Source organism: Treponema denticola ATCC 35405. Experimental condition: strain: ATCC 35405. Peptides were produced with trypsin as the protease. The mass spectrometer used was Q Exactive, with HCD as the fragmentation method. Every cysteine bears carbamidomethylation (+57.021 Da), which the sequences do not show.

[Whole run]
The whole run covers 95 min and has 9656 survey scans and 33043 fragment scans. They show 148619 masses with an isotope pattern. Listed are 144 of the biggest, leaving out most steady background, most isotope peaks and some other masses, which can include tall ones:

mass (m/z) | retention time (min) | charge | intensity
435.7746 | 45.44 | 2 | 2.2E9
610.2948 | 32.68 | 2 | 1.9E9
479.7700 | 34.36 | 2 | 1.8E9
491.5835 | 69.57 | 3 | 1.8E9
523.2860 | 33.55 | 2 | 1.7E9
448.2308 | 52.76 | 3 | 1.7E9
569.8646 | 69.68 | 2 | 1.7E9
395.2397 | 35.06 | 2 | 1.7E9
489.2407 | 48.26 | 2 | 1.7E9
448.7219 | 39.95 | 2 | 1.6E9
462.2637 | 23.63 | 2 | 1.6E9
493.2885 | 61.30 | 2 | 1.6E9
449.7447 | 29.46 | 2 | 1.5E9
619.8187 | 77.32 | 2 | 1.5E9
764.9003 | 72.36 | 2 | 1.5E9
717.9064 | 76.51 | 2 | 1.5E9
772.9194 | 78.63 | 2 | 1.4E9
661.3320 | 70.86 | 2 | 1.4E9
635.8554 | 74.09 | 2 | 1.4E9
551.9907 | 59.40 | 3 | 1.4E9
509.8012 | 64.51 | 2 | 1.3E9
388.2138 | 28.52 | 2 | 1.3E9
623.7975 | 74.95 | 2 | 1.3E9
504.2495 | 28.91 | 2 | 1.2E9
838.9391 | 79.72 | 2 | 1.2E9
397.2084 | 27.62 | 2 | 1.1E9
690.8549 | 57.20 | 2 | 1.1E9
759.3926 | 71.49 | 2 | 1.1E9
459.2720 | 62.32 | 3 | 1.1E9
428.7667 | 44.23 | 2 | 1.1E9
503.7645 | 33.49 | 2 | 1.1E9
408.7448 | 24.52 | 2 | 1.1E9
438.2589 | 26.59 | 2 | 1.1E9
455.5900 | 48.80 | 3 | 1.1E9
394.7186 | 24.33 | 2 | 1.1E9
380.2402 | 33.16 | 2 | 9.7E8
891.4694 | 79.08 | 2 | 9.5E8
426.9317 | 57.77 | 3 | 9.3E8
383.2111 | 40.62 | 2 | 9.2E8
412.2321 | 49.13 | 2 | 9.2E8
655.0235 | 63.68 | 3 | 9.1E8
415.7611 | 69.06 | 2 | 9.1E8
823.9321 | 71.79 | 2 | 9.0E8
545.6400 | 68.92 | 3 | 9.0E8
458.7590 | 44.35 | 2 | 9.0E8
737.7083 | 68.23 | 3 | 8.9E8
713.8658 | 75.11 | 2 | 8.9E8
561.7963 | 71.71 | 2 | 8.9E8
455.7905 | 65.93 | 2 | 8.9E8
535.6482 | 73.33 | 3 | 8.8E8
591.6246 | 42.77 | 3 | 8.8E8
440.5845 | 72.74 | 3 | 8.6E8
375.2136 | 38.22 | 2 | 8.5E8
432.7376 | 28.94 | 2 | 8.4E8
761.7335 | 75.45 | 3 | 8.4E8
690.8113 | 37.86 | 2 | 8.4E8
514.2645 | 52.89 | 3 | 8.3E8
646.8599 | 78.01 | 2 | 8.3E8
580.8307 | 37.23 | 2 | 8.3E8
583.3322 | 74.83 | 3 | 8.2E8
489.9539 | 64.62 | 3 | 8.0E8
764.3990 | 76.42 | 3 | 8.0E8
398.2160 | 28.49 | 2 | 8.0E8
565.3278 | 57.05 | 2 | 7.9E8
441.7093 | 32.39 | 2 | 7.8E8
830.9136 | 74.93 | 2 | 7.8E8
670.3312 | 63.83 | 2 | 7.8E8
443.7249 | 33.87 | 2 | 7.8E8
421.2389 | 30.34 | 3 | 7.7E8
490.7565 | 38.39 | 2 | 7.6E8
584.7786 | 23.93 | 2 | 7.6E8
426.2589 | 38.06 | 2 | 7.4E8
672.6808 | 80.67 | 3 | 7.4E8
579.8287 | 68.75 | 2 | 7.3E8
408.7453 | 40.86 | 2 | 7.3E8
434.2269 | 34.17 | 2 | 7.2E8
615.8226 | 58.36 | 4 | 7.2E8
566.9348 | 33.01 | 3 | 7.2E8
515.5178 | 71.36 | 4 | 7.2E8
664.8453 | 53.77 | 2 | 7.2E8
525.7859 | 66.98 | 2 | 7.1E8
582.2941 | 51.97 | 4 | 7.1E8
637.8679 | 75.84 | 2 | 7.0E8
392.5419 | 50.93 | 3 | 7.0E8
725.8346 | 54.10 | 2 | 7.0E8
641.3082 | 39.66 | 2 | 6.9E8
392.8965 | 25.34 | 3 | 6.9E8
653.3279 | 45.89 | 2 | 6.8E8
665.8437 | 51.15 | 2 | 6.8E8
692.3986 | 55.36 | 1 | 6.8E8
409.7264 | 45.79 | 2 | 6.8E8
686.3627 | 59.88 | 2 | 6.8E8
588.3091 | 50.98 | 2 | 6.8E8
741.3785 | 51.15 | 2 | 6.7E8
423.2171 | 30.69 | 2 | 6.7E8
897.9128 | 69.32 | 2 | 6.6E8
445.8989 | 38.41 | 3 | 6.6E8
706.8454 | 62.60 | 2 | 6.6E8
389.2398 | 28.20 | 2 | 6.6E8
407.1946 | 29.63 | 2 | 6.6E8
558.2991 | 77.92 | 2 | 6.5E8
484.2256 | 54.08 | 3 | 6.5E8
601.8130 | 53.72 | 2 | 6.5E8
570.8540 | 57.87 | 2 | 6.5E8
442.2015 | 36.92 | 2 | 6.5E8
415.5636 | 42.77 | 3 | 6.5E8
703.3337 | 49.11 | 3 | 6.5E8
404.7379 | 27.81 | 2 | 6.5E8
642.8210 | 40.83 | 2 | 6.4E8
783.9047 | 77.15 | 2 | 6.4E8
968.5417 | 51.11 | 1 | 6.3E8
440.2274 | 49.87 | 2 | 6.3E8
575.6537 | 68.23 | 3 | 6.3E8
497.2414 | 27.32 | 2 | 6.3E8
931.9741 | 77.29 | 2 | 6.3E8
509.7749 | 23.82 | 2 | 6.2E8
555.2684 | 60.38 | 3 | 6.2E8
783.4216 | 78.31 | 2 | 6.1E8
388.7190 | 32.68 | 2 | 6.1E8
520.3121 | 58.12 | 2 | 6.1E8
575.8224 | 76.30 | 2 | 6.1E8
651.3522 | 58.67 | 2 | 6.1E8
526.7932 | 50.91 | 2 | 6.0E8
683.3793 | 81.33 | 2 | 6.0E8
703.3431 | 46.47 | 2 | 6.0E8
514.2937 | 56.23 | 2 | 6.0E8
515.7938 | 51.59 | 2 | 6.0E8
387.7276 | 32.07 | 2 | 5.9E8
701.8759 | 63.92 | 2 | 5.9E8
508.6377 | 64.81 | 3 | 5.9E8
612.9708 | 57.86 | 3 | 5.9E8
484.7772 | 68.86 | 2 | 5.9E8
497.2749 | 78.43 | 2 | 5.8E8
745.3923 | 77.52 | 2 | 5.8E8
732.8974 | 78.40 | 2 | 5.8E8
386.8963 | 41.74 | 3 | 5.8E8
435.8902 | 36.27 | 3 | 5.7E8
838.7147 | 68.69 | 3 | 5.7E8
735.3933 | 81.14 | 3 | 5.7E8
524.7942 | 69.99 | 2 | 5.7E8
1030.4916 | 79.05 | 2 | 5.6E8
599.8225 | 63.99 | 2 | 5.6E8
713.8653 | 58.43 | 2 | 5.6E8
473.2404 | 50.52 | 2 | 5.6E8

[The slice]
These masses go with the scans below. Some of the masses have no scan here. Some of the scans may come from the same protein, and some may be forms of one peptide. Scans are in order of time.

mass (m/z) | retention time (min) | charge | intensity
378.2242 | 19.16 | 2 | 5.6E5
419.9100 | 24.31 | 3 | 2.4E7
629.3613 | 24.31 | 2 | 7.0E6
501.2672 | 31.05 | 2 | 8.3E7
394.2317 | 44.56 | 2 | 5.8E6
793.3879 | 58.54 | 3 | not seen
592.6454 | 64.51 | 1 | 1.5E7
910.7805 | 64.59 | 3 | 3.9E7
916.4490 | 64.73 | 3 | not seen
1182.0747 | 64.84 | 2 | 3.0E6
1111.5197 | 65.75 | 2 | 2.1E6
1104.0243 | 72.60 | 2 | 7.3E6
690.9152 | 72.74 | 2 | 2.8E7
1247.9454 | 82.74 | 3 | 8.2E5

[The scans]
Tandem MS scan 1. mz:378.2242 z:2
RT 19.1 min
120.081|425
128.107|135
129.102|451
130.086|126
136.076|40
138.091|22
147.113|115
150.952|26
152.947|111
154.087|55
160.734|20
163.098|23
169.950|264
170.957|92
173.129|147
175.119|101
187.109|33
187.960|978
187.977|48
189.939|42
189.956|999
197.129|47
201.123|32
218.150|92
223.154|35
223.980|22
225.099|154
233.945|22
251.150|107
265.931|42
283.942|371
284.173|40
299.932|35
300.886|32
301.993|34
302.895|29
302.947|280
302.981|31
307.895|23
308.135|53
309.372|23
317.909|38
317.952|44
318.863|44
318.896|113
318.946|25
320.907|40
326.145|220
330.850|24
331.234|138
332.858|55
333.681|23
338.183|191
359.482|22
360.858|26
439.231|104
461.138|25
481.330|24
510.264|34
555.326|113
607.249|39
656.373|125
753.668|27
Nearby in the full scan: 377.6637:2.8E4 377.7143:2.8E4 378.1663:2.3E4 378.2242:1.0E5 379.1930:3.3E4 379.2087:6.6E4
Assigned peaks: 147.113 is y1 +K | 218.150 is y2 +A | 331.234 is y3 +L | 555.326 is y5 +SH | 656.373 is y6 +T | 201.123 is b2 +VT | 129.102 is y1-H2O | 130.086 is y1-NH3 | 173.129 is a2
Match: VTSHLAK
Estimated confidence: strong

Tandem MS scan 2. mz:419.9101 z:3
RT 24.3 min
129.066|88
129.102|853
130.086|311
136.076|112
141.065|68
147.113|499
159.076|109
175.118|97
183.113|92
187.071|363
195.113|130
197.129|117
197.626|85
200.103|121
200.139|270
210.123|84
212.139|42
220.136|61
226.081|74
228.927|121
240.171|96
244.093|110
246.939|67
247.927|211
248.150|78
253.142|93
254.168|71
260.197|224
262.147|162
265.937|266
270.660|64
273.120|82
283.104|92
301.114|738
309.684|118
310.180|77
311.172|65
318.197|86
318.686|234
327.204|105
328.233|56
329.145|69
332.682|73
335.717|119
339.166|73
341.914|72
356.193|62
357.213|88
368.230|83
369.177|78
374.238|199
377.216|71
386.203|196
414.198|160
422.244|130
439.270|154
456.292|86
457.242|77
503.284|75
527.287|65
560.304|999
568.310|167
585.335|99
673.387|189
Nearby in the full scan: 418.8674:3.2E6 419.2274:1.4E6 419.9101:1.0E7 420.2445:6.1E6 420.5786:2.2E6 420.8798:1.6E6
Assigned peaks: 147.113 is y1 +K | 260.197 is y2 +I | 374.238 is y3 +N | 503.284 is y4 +E | 560.304 is y5 +G | 673.387 is y6 +L | 129.102 is b2++ +KK | 328.233 is b3 +A | 456.292 is b4 +Q | 585.335 is b5 +E | 130.086 is y1-NH3 | 357.213 is y3-NH3 | 240.171 is b2-NH3 | 439.270 is b4-NH3 | 220.136 is b4-NH3++ | 568.310 is b5-NH3 | 159.076 is int. GE-CO | 187.071 is int. GE | 200.103 is int. AQ | 200.139 is int. KA | 226.081 is int. EN-H2O | 244.093 is int. EN | 283.104 is int. GEN-H2O | 301.114 is int. GEN | 329.145 is int. AQE | 414.198 is int. LGEN | 457.242 is int. KAQE
Match: KKAQELGENIK
Estimated confidence: very strong

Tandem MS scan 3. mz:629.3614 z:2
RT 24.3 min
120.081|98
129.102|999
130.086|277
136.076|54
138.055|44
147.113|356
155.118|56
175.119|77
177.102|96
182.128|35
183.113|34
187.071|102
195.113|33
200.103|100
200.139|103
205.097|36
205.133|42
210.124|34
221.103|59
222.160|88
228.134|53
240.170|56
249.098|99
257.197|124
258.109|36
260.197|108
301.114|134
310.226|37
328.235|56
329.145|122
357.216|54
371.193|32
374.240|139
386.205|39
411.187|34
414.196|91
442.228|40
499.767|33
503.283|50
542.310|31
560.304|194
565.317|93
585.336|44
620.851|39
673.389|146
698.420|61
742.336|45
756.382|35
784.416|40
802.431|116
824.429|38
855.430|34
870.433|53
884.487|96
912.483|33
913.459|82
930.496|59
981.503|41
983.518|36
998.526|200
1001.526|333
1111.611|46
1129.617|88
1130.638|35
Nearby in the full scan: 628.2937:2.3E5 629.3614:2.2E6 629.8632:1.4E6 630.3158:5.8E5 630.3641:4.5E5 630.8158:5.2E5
The same neutral mass as scan 2, at another charge and at about the same time. Recurring here: that scan's b3, b5, y1, y2, y3, y4, y5 and y6.
Assigned peaks: 147.113 is y1 +K | 260.197 is y2 +I | 374.240 is y3 +N | 503.283 is y4 +E | 560.304 is y5 +G | 673.389 is y6 +L | 802.431 is y7 +E | 930.496 is y8 +Q | 1001.526 is y9 +A | 1129.617 is y10 +K | 565.317 is y10++ | 257.197 is b2 +KK | 328.235 is b3 +A | 585.336 is b5 +QE | 698.420 is b6 +L | 884.487 is b8 +GE | 998.526 is b9 +N | 499.767 is b9++ | 1111.611 is b10 +I | 129.102 is y1-H2O | 130.086 is y1-NH3 | 357.216 is y3-NH3 | 784.416 is y7-H2O | 912.483 is y8-H2O | 913.459 is y8-NH3 | 983.518 is y9-H2O | 240.170 is b2-NH3 | 310.226 is b3-H2O | 981.503 is b9-NH3 | 620.851 is precursor-NH3++ | 187.071 is int. GE | 200.103 is int. AQ | 200.139 is int. KA | 228.134 is int. NI | 258.109 is int. QE | 301.114 is int. GEN | 329.145 is int. AQE | 371.193 is int. QEL | 414.196 is int. LGEN | 442.228 is int. AQEL
Match: KKAQELGENIK
Estimated confidence: very strong

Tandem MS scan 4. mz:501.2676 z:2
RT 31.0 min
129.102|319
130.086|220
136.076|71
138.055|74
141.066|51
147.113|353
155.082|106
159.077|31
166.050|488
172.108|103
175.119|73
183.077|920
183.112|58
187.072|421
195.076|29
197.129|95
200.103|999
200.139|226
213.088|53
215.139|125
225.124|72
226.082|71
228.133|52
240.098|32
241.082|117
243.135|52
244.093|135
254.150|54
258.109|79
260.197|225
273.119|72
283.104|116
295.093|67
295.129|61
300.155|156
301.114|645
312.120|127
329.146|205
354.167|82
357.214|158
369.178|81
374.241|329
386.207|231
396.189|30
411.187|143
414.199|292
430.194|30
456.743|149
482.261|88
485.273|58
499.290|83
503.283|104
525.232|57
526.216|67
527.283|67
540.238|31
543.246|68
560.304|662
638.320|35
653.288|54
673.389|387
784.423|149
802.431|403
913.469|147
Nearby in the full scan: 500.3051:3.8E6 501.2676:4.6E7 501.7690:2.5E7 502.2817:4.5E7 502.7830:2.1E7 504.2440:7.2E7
Relative to scan 3, the neutral mass is about 256.19 Da lighter. The peaks in common include that scan's y1, y2, y3, y4, y5, y6 and y7. Moved by the same mass: scan 3's b5 to 329.146 (b3 here).
Assigned peaks: 147.113 is y1 +K | 260.197 is y2 +I | 374.241 is y3 +N | 503.283 is y4 +E | 560.304 is y5 +G | 673.389 is y6 +L | 802.431 is y7 +E | 200.103 is b2 +AQ | 329.146 is b3 +E | 129.102 is y1-H2O | 130.086 is y1-NH3 | 357.214 is y3-NH3 | 485.273 is y4-H2O | 784.423 is y7-H2O | 913.469 is y8-NH3 | 456.743 is y8-H2O++ | 183.077 is b2-NH3 | 312.120 is b3-NH3 | 172.108 is a2 | 159.077 is int. GE-CO | 187.072 is int. GE | 200.139 is int. NI-CO | 215.139 is int. EL-CO | 225.124 is int. EL-H2O | 226.082 is int. EN-H2O | 228.133 is int. NI | 240.098 is int. QE-H2O | 243.135 is int. EL | 244.093 is int. EN | 258.109 is int. QE | 283.104 is int. GEN-H2O | 300.155 is int. ELG | 301.114 is int. GEN | 414.199 is int. LGEN
Match: AQELGENIK
Estimated confidence: very strong

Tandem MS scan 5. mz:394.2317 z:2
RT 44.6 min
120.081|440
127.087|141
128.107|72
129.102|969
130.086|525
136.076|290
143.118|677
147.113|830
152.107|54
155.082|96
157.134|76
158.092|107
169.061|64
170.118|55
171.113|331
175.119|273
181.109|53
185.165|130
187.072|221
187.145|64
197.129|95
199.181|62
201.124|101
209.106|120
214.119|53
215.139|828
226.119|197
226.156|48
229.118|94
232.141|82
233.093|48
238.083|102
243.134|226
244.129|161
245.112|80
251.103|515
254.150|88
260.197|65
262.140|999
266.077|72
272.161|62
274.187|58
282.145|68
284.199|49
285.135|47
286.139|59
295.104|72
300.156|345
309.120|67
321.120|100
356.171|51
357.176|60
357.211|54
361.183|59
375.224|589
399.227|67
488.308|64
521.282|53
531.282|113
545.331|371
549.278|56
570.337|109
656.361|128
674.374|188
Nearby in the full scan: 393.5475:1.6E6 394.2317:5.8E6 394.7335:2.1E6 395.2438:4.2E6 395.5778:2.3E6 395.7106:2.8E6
Assigned peaks: 147.113 is y1 +K | 262.140 is y2 +D | 375.224 is y3 +L | 488.308 is y4 +I | 545.331 is y5 +G | 674.374 is y6 +E | 243.134 is b2 +LE | 300.156 is b3 +G | 129.102 is y1-H2O | 130.086 is y1-NH3 | 244.129 is y2-H2O | 245.112 is y2-NH3 | 357.211 is y3-H2O | 656.361 is y6-H2O | 282.145 is b3-H2O | 215.139 is a2 | 272.161 is a3 | 143.118 is int. GI-CO | 169.061 is int. EG-H2O | 171.113 is int. GI | 187.072 is int. EG | 201.124 is int. LD-CO | 229.118 is int. LD | 284.199 is int. GIL | 399.227 is int. GILD
Match: LEGILDK
Estimated confidence: strong

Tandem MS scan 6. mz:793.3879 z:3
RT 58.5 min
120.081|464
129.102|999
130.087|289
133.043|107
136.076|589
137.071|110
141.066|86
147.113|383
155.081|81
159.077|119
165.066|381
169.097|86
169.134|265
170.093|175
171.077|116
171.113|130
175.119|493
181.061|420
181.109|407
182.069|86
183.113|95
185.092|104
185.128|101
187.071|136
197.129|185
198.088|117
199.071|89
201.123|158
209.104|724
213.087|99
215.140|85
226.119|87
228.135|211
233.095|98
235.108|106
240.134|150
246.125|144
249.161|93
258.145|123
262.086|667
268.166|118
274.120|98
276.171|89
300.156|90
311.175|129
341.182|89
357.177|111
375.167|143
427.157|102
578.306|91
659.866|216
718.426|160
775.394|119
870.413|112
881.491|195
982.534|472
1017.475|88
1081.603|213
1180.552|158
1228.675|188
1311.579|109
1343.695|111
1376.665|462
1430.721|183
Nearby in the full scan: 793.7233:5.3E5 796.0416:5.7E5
Assigned peaks: 175.119 is y1 +R | 718.426 is y6 | 881.491 is y7 +Y | 982.534 is y8 +T | 1081.603 is y9 +V | 1228.675 is y10 +F | 1343.695 is y11 +D | 1430.721 is y12 +S | 262.086 is b2 +NM(ox) | 375.167 is b3 +I | 198.088 is b2-CH4SO | 311.175 is b3-CH4SO | 120.081 is imm. F | 136.076 is imm. Y
Match: NM(ox)IAATNDTSDFVTYSSQLKR
Estimated confidence: strong

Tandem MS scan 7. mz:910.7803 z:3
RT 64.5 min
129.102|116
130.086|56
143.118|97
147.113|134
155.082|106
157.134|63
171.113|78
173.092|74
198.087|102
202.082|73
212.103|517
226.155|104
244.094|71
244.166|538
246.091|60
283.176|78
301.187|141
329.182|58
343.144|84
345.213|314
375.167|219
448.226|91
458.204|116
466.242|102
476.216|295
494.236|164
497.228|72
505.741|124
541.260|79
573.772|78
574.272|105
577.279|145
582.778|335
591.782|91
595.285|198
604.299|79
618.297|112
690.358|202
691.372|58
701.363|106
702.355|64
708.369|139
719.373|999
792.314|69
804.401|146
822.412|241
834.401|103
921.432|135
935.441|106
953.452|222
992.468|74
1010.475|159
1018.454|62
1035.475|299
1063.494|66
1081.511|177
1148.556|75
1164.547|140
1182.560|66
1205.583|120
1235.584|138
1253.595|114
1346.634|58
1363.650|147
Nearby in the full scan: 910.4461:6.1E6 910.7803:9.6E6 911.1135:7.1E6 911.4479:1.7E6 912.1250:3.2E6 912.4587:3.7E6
Assigned peaks: 147.113 is y1 +K | 244.166 is y2 +P | 345.213 is y3 +T | 719.373 is y6 +PNY | 834.401 is y7 +D | 921.432 is y8 +S | 1035.475 is y9 +N | 1148.556 is y10 +I | 1205.583 is y11 +G | 1363.650 is y13 +GT | 244.094 is b2 +EN | 494.236 is b4 +LH | 595.285 is b5 +T | 708.369 is b6 +I | 822.412 is b7 +N | 953.452 is b8 +M | 1010.475 is b9 +G | 505.741 is b9++ | 1081.511 is b10 +A | 541.260 is b10++ | 1182.560 is b11 +T | 591.782 is b11++ | 1253.595 is b12 +A | 129.102 is y1-H2O | 130.086 is y1-NH3 | 226.155 is y2-H2O | 701.363 is y6-H2O | 1018.454 is y9-NH3 | 1346.634 is y13-NH3 | 577.279 is b5-H2O | 690.358 is b6-H2O | 804.401 is b7-H2O | 935.441 is b8-H2O | 992.468 is b9-H2O | 497.228 is b9-NH3++ | 1063.494 is b10-H2O | 1164.547 is b11-H2O | 582.778 is b11-H2O++ | 1235.584 is b12-H2O | 618.297 is b12-H2O++ | 329.182 is a3 | 466.242 is a4 | 143.118 is int. IG-CO | 155.082 is int. AT-H2O | 171.113 is int. IG | 173.092 is int. AT | 202.082 is int. NS | 212.103 is int. PN | 246.091 is int. NM | 375.167 is int. PNY | 476.216 is int. PNYT
Match: ENLHTINMGATAIGTGINSDPNYTPK via the M+1 peak
Estimated confidence: very strong

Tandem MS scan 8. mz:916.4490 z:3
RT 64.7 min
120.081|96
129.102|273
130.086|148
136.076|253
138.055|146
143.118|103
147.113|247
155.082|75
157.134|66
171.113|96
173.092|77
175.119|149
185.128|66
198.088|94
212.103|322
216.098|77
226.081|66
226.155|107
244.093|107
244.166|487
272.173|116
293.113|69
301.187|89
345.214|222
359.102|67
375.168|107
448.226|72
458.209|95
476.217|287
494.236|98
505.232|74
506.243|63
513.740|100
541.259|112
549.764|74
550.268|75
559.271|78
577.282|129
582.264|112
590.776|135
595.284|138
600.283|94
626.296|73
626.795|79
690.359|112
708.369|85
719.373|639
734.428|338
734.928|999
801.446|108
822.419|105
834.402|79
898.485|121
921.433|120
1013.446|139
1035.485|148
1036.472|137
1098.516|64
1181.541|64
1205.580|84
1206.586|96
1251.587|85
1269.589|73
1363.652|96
Assigned peaks: 147.113 is y1 +K | 244.166 is y2 +P | 345.214 is y3 +T | 719.373 is y6 +PNY | 834.402 is y7 +D | 921.433 is y8 +S | 1035.485 is y9 +N | 1205.580 is y11 +GI | 1363.652 is y13 +GT | 244.093 is b2 +EN | 494.236 is b4 +LH | 595.284 is b5 +T | 708.369 is b6 +I | 822.419 is b7 +N | 513.740 is b9++ +M(ox)G | 1269.589 is b12 +ATA | 1251.587 is b24++ | 129.102 is y1-H2O | 130.086 is y1-NH3 | 226.155 is y2-H2O | 226.081 is b2-H2O | 690.359 is b6-H2O | 505.232 is b9-NH3++ | 1181.541 is b11-NH3 | 590.776 is b11-H2O++ | 626.296 is b12-H2O++ | 216.098 is a2 | 143.118 is int. IG-CO | 155.082 is int. AT-H2O | 157.134 is int. AI-CO | 171.113 is int. IG | 173.092 is int. AT | 185.128 is int. AI | 212.103 is int. PN | 375.168 is int. INM(ox) | 476.217 is int. TINM(ox) | 136.076 is imm. Y | 626.795 is b12-H2O++ M+1 | 1206.586 is y11 M+1
Match: ENLHTINM(ox)GATAIGTGINSDPNYTPK via the M+2 peak
Estimated confidence: very strong

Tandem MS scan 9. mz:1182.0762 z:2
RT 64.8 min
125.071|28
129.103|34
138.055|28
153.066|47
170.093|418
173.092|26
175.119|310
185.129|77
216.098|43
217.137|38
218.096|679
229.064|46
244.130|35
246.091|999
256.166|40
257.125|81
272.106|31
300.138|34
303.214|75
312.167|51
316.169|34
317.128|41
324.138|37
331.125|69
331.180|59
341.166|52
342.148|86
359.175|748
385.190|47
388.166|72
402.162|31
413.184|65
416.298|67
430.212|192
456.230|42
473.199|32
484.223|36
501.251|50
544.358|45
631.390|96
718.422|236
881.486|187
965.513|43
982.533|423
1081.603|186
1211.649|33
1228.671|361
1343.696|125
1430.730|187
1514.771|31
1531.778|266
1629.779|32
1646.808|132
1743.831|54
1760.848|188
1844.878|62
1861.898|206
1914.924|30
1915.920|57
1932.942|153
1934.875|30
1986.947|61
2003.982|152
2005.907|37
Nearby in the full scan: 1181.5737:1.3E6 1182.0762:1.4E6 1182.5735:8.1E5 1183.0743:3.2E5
Assigned peaks: 175.119 is y1 +R | 303.214 is y2 +K | 416.298 is y3 +L | 544.358 is y4 +Q | 631.390 is y5 +S | 718.422 is y6 +S | 881.486 is y7 +Y | 982.533 is y8 +T | 1081.603 is y9 +V | 1228.671 is y10 +F | 1343.696 is y11 +D | 1430.730 is y12 +S | 1531.778 is y13 +T | 1646.808 is y14 +D | 1760.848 is y15 +N | 1861.898 is y16 +T | 1932.942 is y17 +A | 2003.982 is y18 +A | 246.091 is b2 +NM | 359.175 is b3 +I | 430.212 is b4 +A | 501.251 is b5 +A | 965.513 is y8-NH3 | 1211.649 is y10-NH3 | 1629.779 is y14-NH3 | 1743.831 is y15-NH3 | 1844.878 is y16-NH3 | 1914.924 is y17-H2O | 1915.920 is y17-NH3 | 1986.947 is y18-NH3 | 229.064 is b2-NH3 | 341.166 is b3-H2O | 342.148 is b3-NH3 | 413.184 is b4-NH3 | 484.223 is b5-NH3 | 218.096 is a2 | 331.180 is a3 | 173.092 is int. AT | 185.129 is int. IA | 216.098 is int. TN | 244.130 is int. AAT | 256.166 is int. IAA | 316.169 is int. MIA | 331.125 is int. TND | 402.162 is int. ATND
Match: NMIAATNDTSDFVTYSSQLKR via the M+1 peak
Estimated confidence: very strong

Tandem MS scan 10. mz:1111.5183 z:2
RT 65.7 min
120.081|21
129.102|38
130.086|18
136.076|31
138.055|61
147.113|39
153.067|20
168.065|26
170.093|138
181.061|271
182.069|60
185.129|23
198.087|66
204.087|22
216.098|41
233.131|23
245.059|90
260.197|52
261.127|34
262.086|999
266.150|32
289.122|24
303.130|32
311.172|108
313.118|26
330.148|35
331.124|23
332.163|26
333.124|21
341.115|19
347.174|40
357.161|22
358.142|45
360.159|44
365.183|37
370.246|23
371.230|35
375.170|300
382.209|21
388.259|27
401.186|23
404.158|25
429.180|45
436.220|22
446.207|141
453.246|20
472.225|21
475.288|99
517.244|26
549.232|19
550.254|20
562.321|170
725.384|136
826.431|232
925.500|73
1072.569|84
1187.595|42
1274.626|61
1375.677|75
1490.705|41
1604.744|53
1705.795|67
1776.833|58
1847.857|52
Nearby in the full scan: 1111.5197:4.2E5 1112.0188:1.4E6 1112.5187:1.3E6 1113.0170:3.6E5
Against scan 6, the neutral mass is about 156.12 Da lighter. Recurring here: that scan's b2 and b3. Shifted by that mass: that scan's y7 to 725.384 (y6 here), y8 to 826.431 (y7 here), y9 to 925.500 (y8 here), y10 to 1072.569 (y9 here), y11 to 1187.595 (y10 here).
Assigned peaks: 147.113 is y1 +K | 260.197 is y2 +L | 388.259 is y3 +Q | 475.288 is y4 +S | 562.321 is y5 +S | 725.384 is y6 +Y | 826.431 is y7 +T | 925.500 is y8 +V | 1072.569 is y9 +F | 1187.595 is y10 +D | 1274.626 is y11 +S | 1375.677 is y12 +T | 1490.705 is y13 +D | 1604.744 is y14 +N | 1705.795 is y15 +T | 1776.833 is y16 +A | 1847.857 is y17 +A | 262.086 is b2 +NM(ox) | 375.170 is b3 +I | 446.207 is b4 +A | 517.244 is b5 +A | 129.102 is y1-H2O | 130.086 is y1-NH3 | 370.246 is y3-H2O | 371.230 is y3-NH3 | 198.087 is b2-CH4SO | 245.059 is b2-NH3 | 311.172 is b3-CH4SO | 357.161 is b3-H2O | 358.142 is b3-NH3 | 382.209 is b4-CH4SO | 429.180 is b4-NH3 | 453.246 is b5-CH4SO | 347.174 is a3 | 185.129 is int. IA | 216.098 is int. TN | 233.131 is int. M(ox)I-CO | 261.127 is int. M(ox)I | 303.130 is int. SSQ | 331.124 is int. TND | 332.163 is int. M(ox)IA | 120.081 is imm. F | 136.076 is imm. Y
Match: NM(ox)IAATNDTSDFVTYSSQLK
Estimated confidence: very strong

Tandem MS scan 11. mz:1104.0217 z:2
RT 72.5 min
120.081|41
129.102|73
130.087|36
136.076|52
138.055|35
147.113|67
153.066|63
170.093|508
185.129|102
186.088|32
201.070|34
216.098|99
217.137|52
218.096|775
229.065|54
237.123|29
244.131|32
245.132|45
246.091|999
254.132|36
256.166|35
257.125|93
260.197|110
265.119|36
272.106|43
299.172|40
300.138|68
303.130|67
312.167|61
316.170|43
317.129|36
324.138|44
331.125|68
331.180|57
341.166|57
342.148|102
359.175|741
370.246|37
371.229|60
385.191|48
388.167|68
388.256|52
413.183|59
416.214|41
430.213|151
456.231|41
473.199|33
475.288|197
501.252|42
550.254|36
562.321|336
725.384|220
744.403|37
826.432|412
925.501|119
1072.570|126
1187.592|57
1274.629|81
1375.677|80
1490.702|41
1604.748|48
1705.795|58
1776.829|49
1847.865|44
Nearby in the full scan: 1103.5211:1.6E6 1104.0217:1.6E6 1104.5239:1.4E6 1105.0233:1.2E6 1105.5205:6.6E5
Assigned peaks: 147.113 is y1 +K | 260.197 is y2 +L | 388.256 is y3 +Q | 475.288 is y4 +S | 562.321 is y5 +S | 725.384 is y6 +Y | 826.432 is y7 +T | 925.501 is y8 +V | 1072.570 is y9 +F | 1187.592 is y10 +D | 1274.629 is y11 +S | 1375.677 is y12 +T | 1490.702 is y13 +D | 1604.748 is y14 +N | 1705.795 is y15 +T | 1776.829 is y16 +A | 1847.865 is y17 +A | 246.091 is b2 +NM | 359.175 is b3 +I | 430.213 is b4 +A | 501.252 is b5 +A | 129.102 is y1-H2O | 130.087 is y1-NH3 | 370.246 is y3-H2O | 371.229 is y3-NH3 | 229.065 is b2-NH3 | 341.166 is b3-H2O | 342.148 is b3-NH3 | 413.183 is b4-NH3 | 218.096 is a2 | 331.180 is a3 | 185.129 is int. IA | 216.098 is int. TN | 217.137 is int. MI-CO | 237.123 is int. TY-CO | 244.131 is int. AAT | 245.132 is int. MI | 256.166 is int. IAA | 265.119 is int. TY | 303.130 is int. SSQ | 316.170 is int. MIA | 331.125 is int. TND | 416.214 is int. SSQL | 120.081 is imm. F | 136.076 is imm. Y
Match: NMIAATNDTSDFVTYSSQLK via the M+1 peak
Estimated confidence: very strong

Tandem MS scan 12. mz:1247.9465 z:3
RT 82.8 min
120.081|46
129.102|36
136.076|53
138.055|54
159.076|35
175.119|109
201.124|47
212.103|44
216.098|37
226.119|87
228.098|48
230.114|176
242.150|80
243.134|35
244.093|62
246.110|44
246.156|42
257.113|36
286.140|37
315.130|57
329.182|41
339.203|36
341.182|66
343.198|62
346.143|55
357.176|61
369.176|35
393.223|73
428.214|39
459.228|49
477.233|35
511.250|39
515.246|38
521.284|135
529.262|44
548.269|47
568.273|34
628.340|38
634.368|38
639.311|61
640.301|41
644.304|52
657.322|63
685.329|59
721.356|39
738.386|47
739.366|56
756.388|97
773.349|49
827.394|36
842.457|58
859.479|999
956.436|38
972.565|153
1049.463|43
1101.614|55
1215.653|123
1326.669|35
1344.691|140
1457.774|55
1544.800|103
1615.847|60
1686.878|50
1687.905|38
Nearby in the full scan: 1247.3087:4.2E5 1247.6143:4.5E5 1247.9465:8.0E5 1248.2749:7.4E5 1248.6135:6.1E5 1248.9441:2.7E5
Assigned peaks: 175.119 is y1 +R | 246.156 is y2 +A | 393.223 is y3 +F | 521.284 is y4 +Q | 634.368 is y5 +I | 859.479 is y7 +PQ | 972.565 is y8 +I | 1101.614 is y9 +E | 1215.653 is y10 +N | 1344.691 is y11 +E | 1457.774 is y12 +L | 1544.800 is y13 +S | 1615.847 is y14 +A | 1686.878 is y15 +A | 230.114 is b2 +TQ | 343.198 is b3 +L | 657.322 is b6 +QDA | 756.388 is b7 +V | 842.457 is y7-NH3 | 1326.669 is y11-H2O | 212.103 is b2-H2O | 568.273 is b5-H2O | 639.311 is b6-H2O | 640.301 is b6-NH3 | 738.386 is b7-H2O | 739.366 is b7-NH3 | 159.076 is int. AS | 201.124 is int. SL | 216.098 is int. QD-CO | 226.119 is int. PQ | 242.150 is int. QL | 243.134 is int. LE | 244.093 is int. QD | 286.140 is int. DAV | 315.130 is int. QDA | 339.203 is int. IPQ | 346.143 is int. PM(ox)T | 357.176 is int. LQD | 428.214 is int. LQDA | 459.228 is int. PM(ox)TL | 644.304 is int. PM(ox)TLGQ | 120.081 is imm. F | 136.076 is imm. Y
Match: TQLQDAVPM(ox)TLGQEFESYAASLENEIPQIQFAR via the M+1 peak
Estimated confidence: very strong

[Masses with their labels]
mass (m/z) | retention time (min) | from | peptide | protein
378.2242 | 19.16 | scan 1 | VTSHLAK | Aspartate ammonia-lyase, putative (Q73L72)
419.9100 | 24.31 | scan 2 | KKAQELGENIK | Aspartate ammonia-lyase, putative (Q73L72)
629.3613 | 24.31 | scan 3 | KKAQELGENIK | Aspartate ammonia-lyase, putative (Q73L72)
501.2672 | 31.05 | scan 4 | AQELGENIK | Aspartate ammonia-lyase, putative (Q73L72)
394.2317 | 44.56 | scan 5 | LEGILDK | -
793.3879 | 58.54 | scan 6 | NM(ox)IAATNDTSDFVTYSSQLKR | Aspartate ammonia-lyase, putative (Q73L72)
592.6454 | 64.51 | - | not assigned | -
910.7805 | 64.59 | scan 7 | ENLHTINMGATAIGTGINSDPNYTPK via the M+1 peak | Aspartate ammonia-lyase, putative (Q73L72)
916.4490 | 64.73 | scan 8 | ENLHTINM(ox)GATAIGTGINSDPNYTPK via the M+2 peak | Aspartate ammonia-lyase, putative (Q73L72)
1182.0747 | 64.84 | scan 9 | NMIAATNDTSDFVTYSSQLKR via the M+1 peak | Aspartate ammonia-lyase, putative (Q73L72)
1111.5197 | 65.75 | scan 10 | NM(ox)IAATNDTSDFVTYSSQLK | Aspartate ammonia-lyase, putative (Q73L72)
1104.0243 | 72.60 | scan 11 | NMIAATNDTSDFVTYSSQLK via the M+1 peak | Aspartate ammonia-lyase, putative (Q73L72)
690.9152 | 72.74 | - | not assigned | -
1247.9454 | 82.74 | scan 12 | TQLQDAVPM(ox)TLGQEFESYAASLENEIPQIQFAR via the M+1 peak | Aspartate ammonia-lyase, putative (Q73L72)

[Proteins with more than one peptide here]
- Scans 1, 2, 3, 4, 6, 7, 8, 9, 10, 11 and 12: 7 peptides of Aspartate ammonia-lyase, putative (TDE_1993, Q73L72). These scans cover residues 171-181, 185-250 and 261-281 of its 463 residues.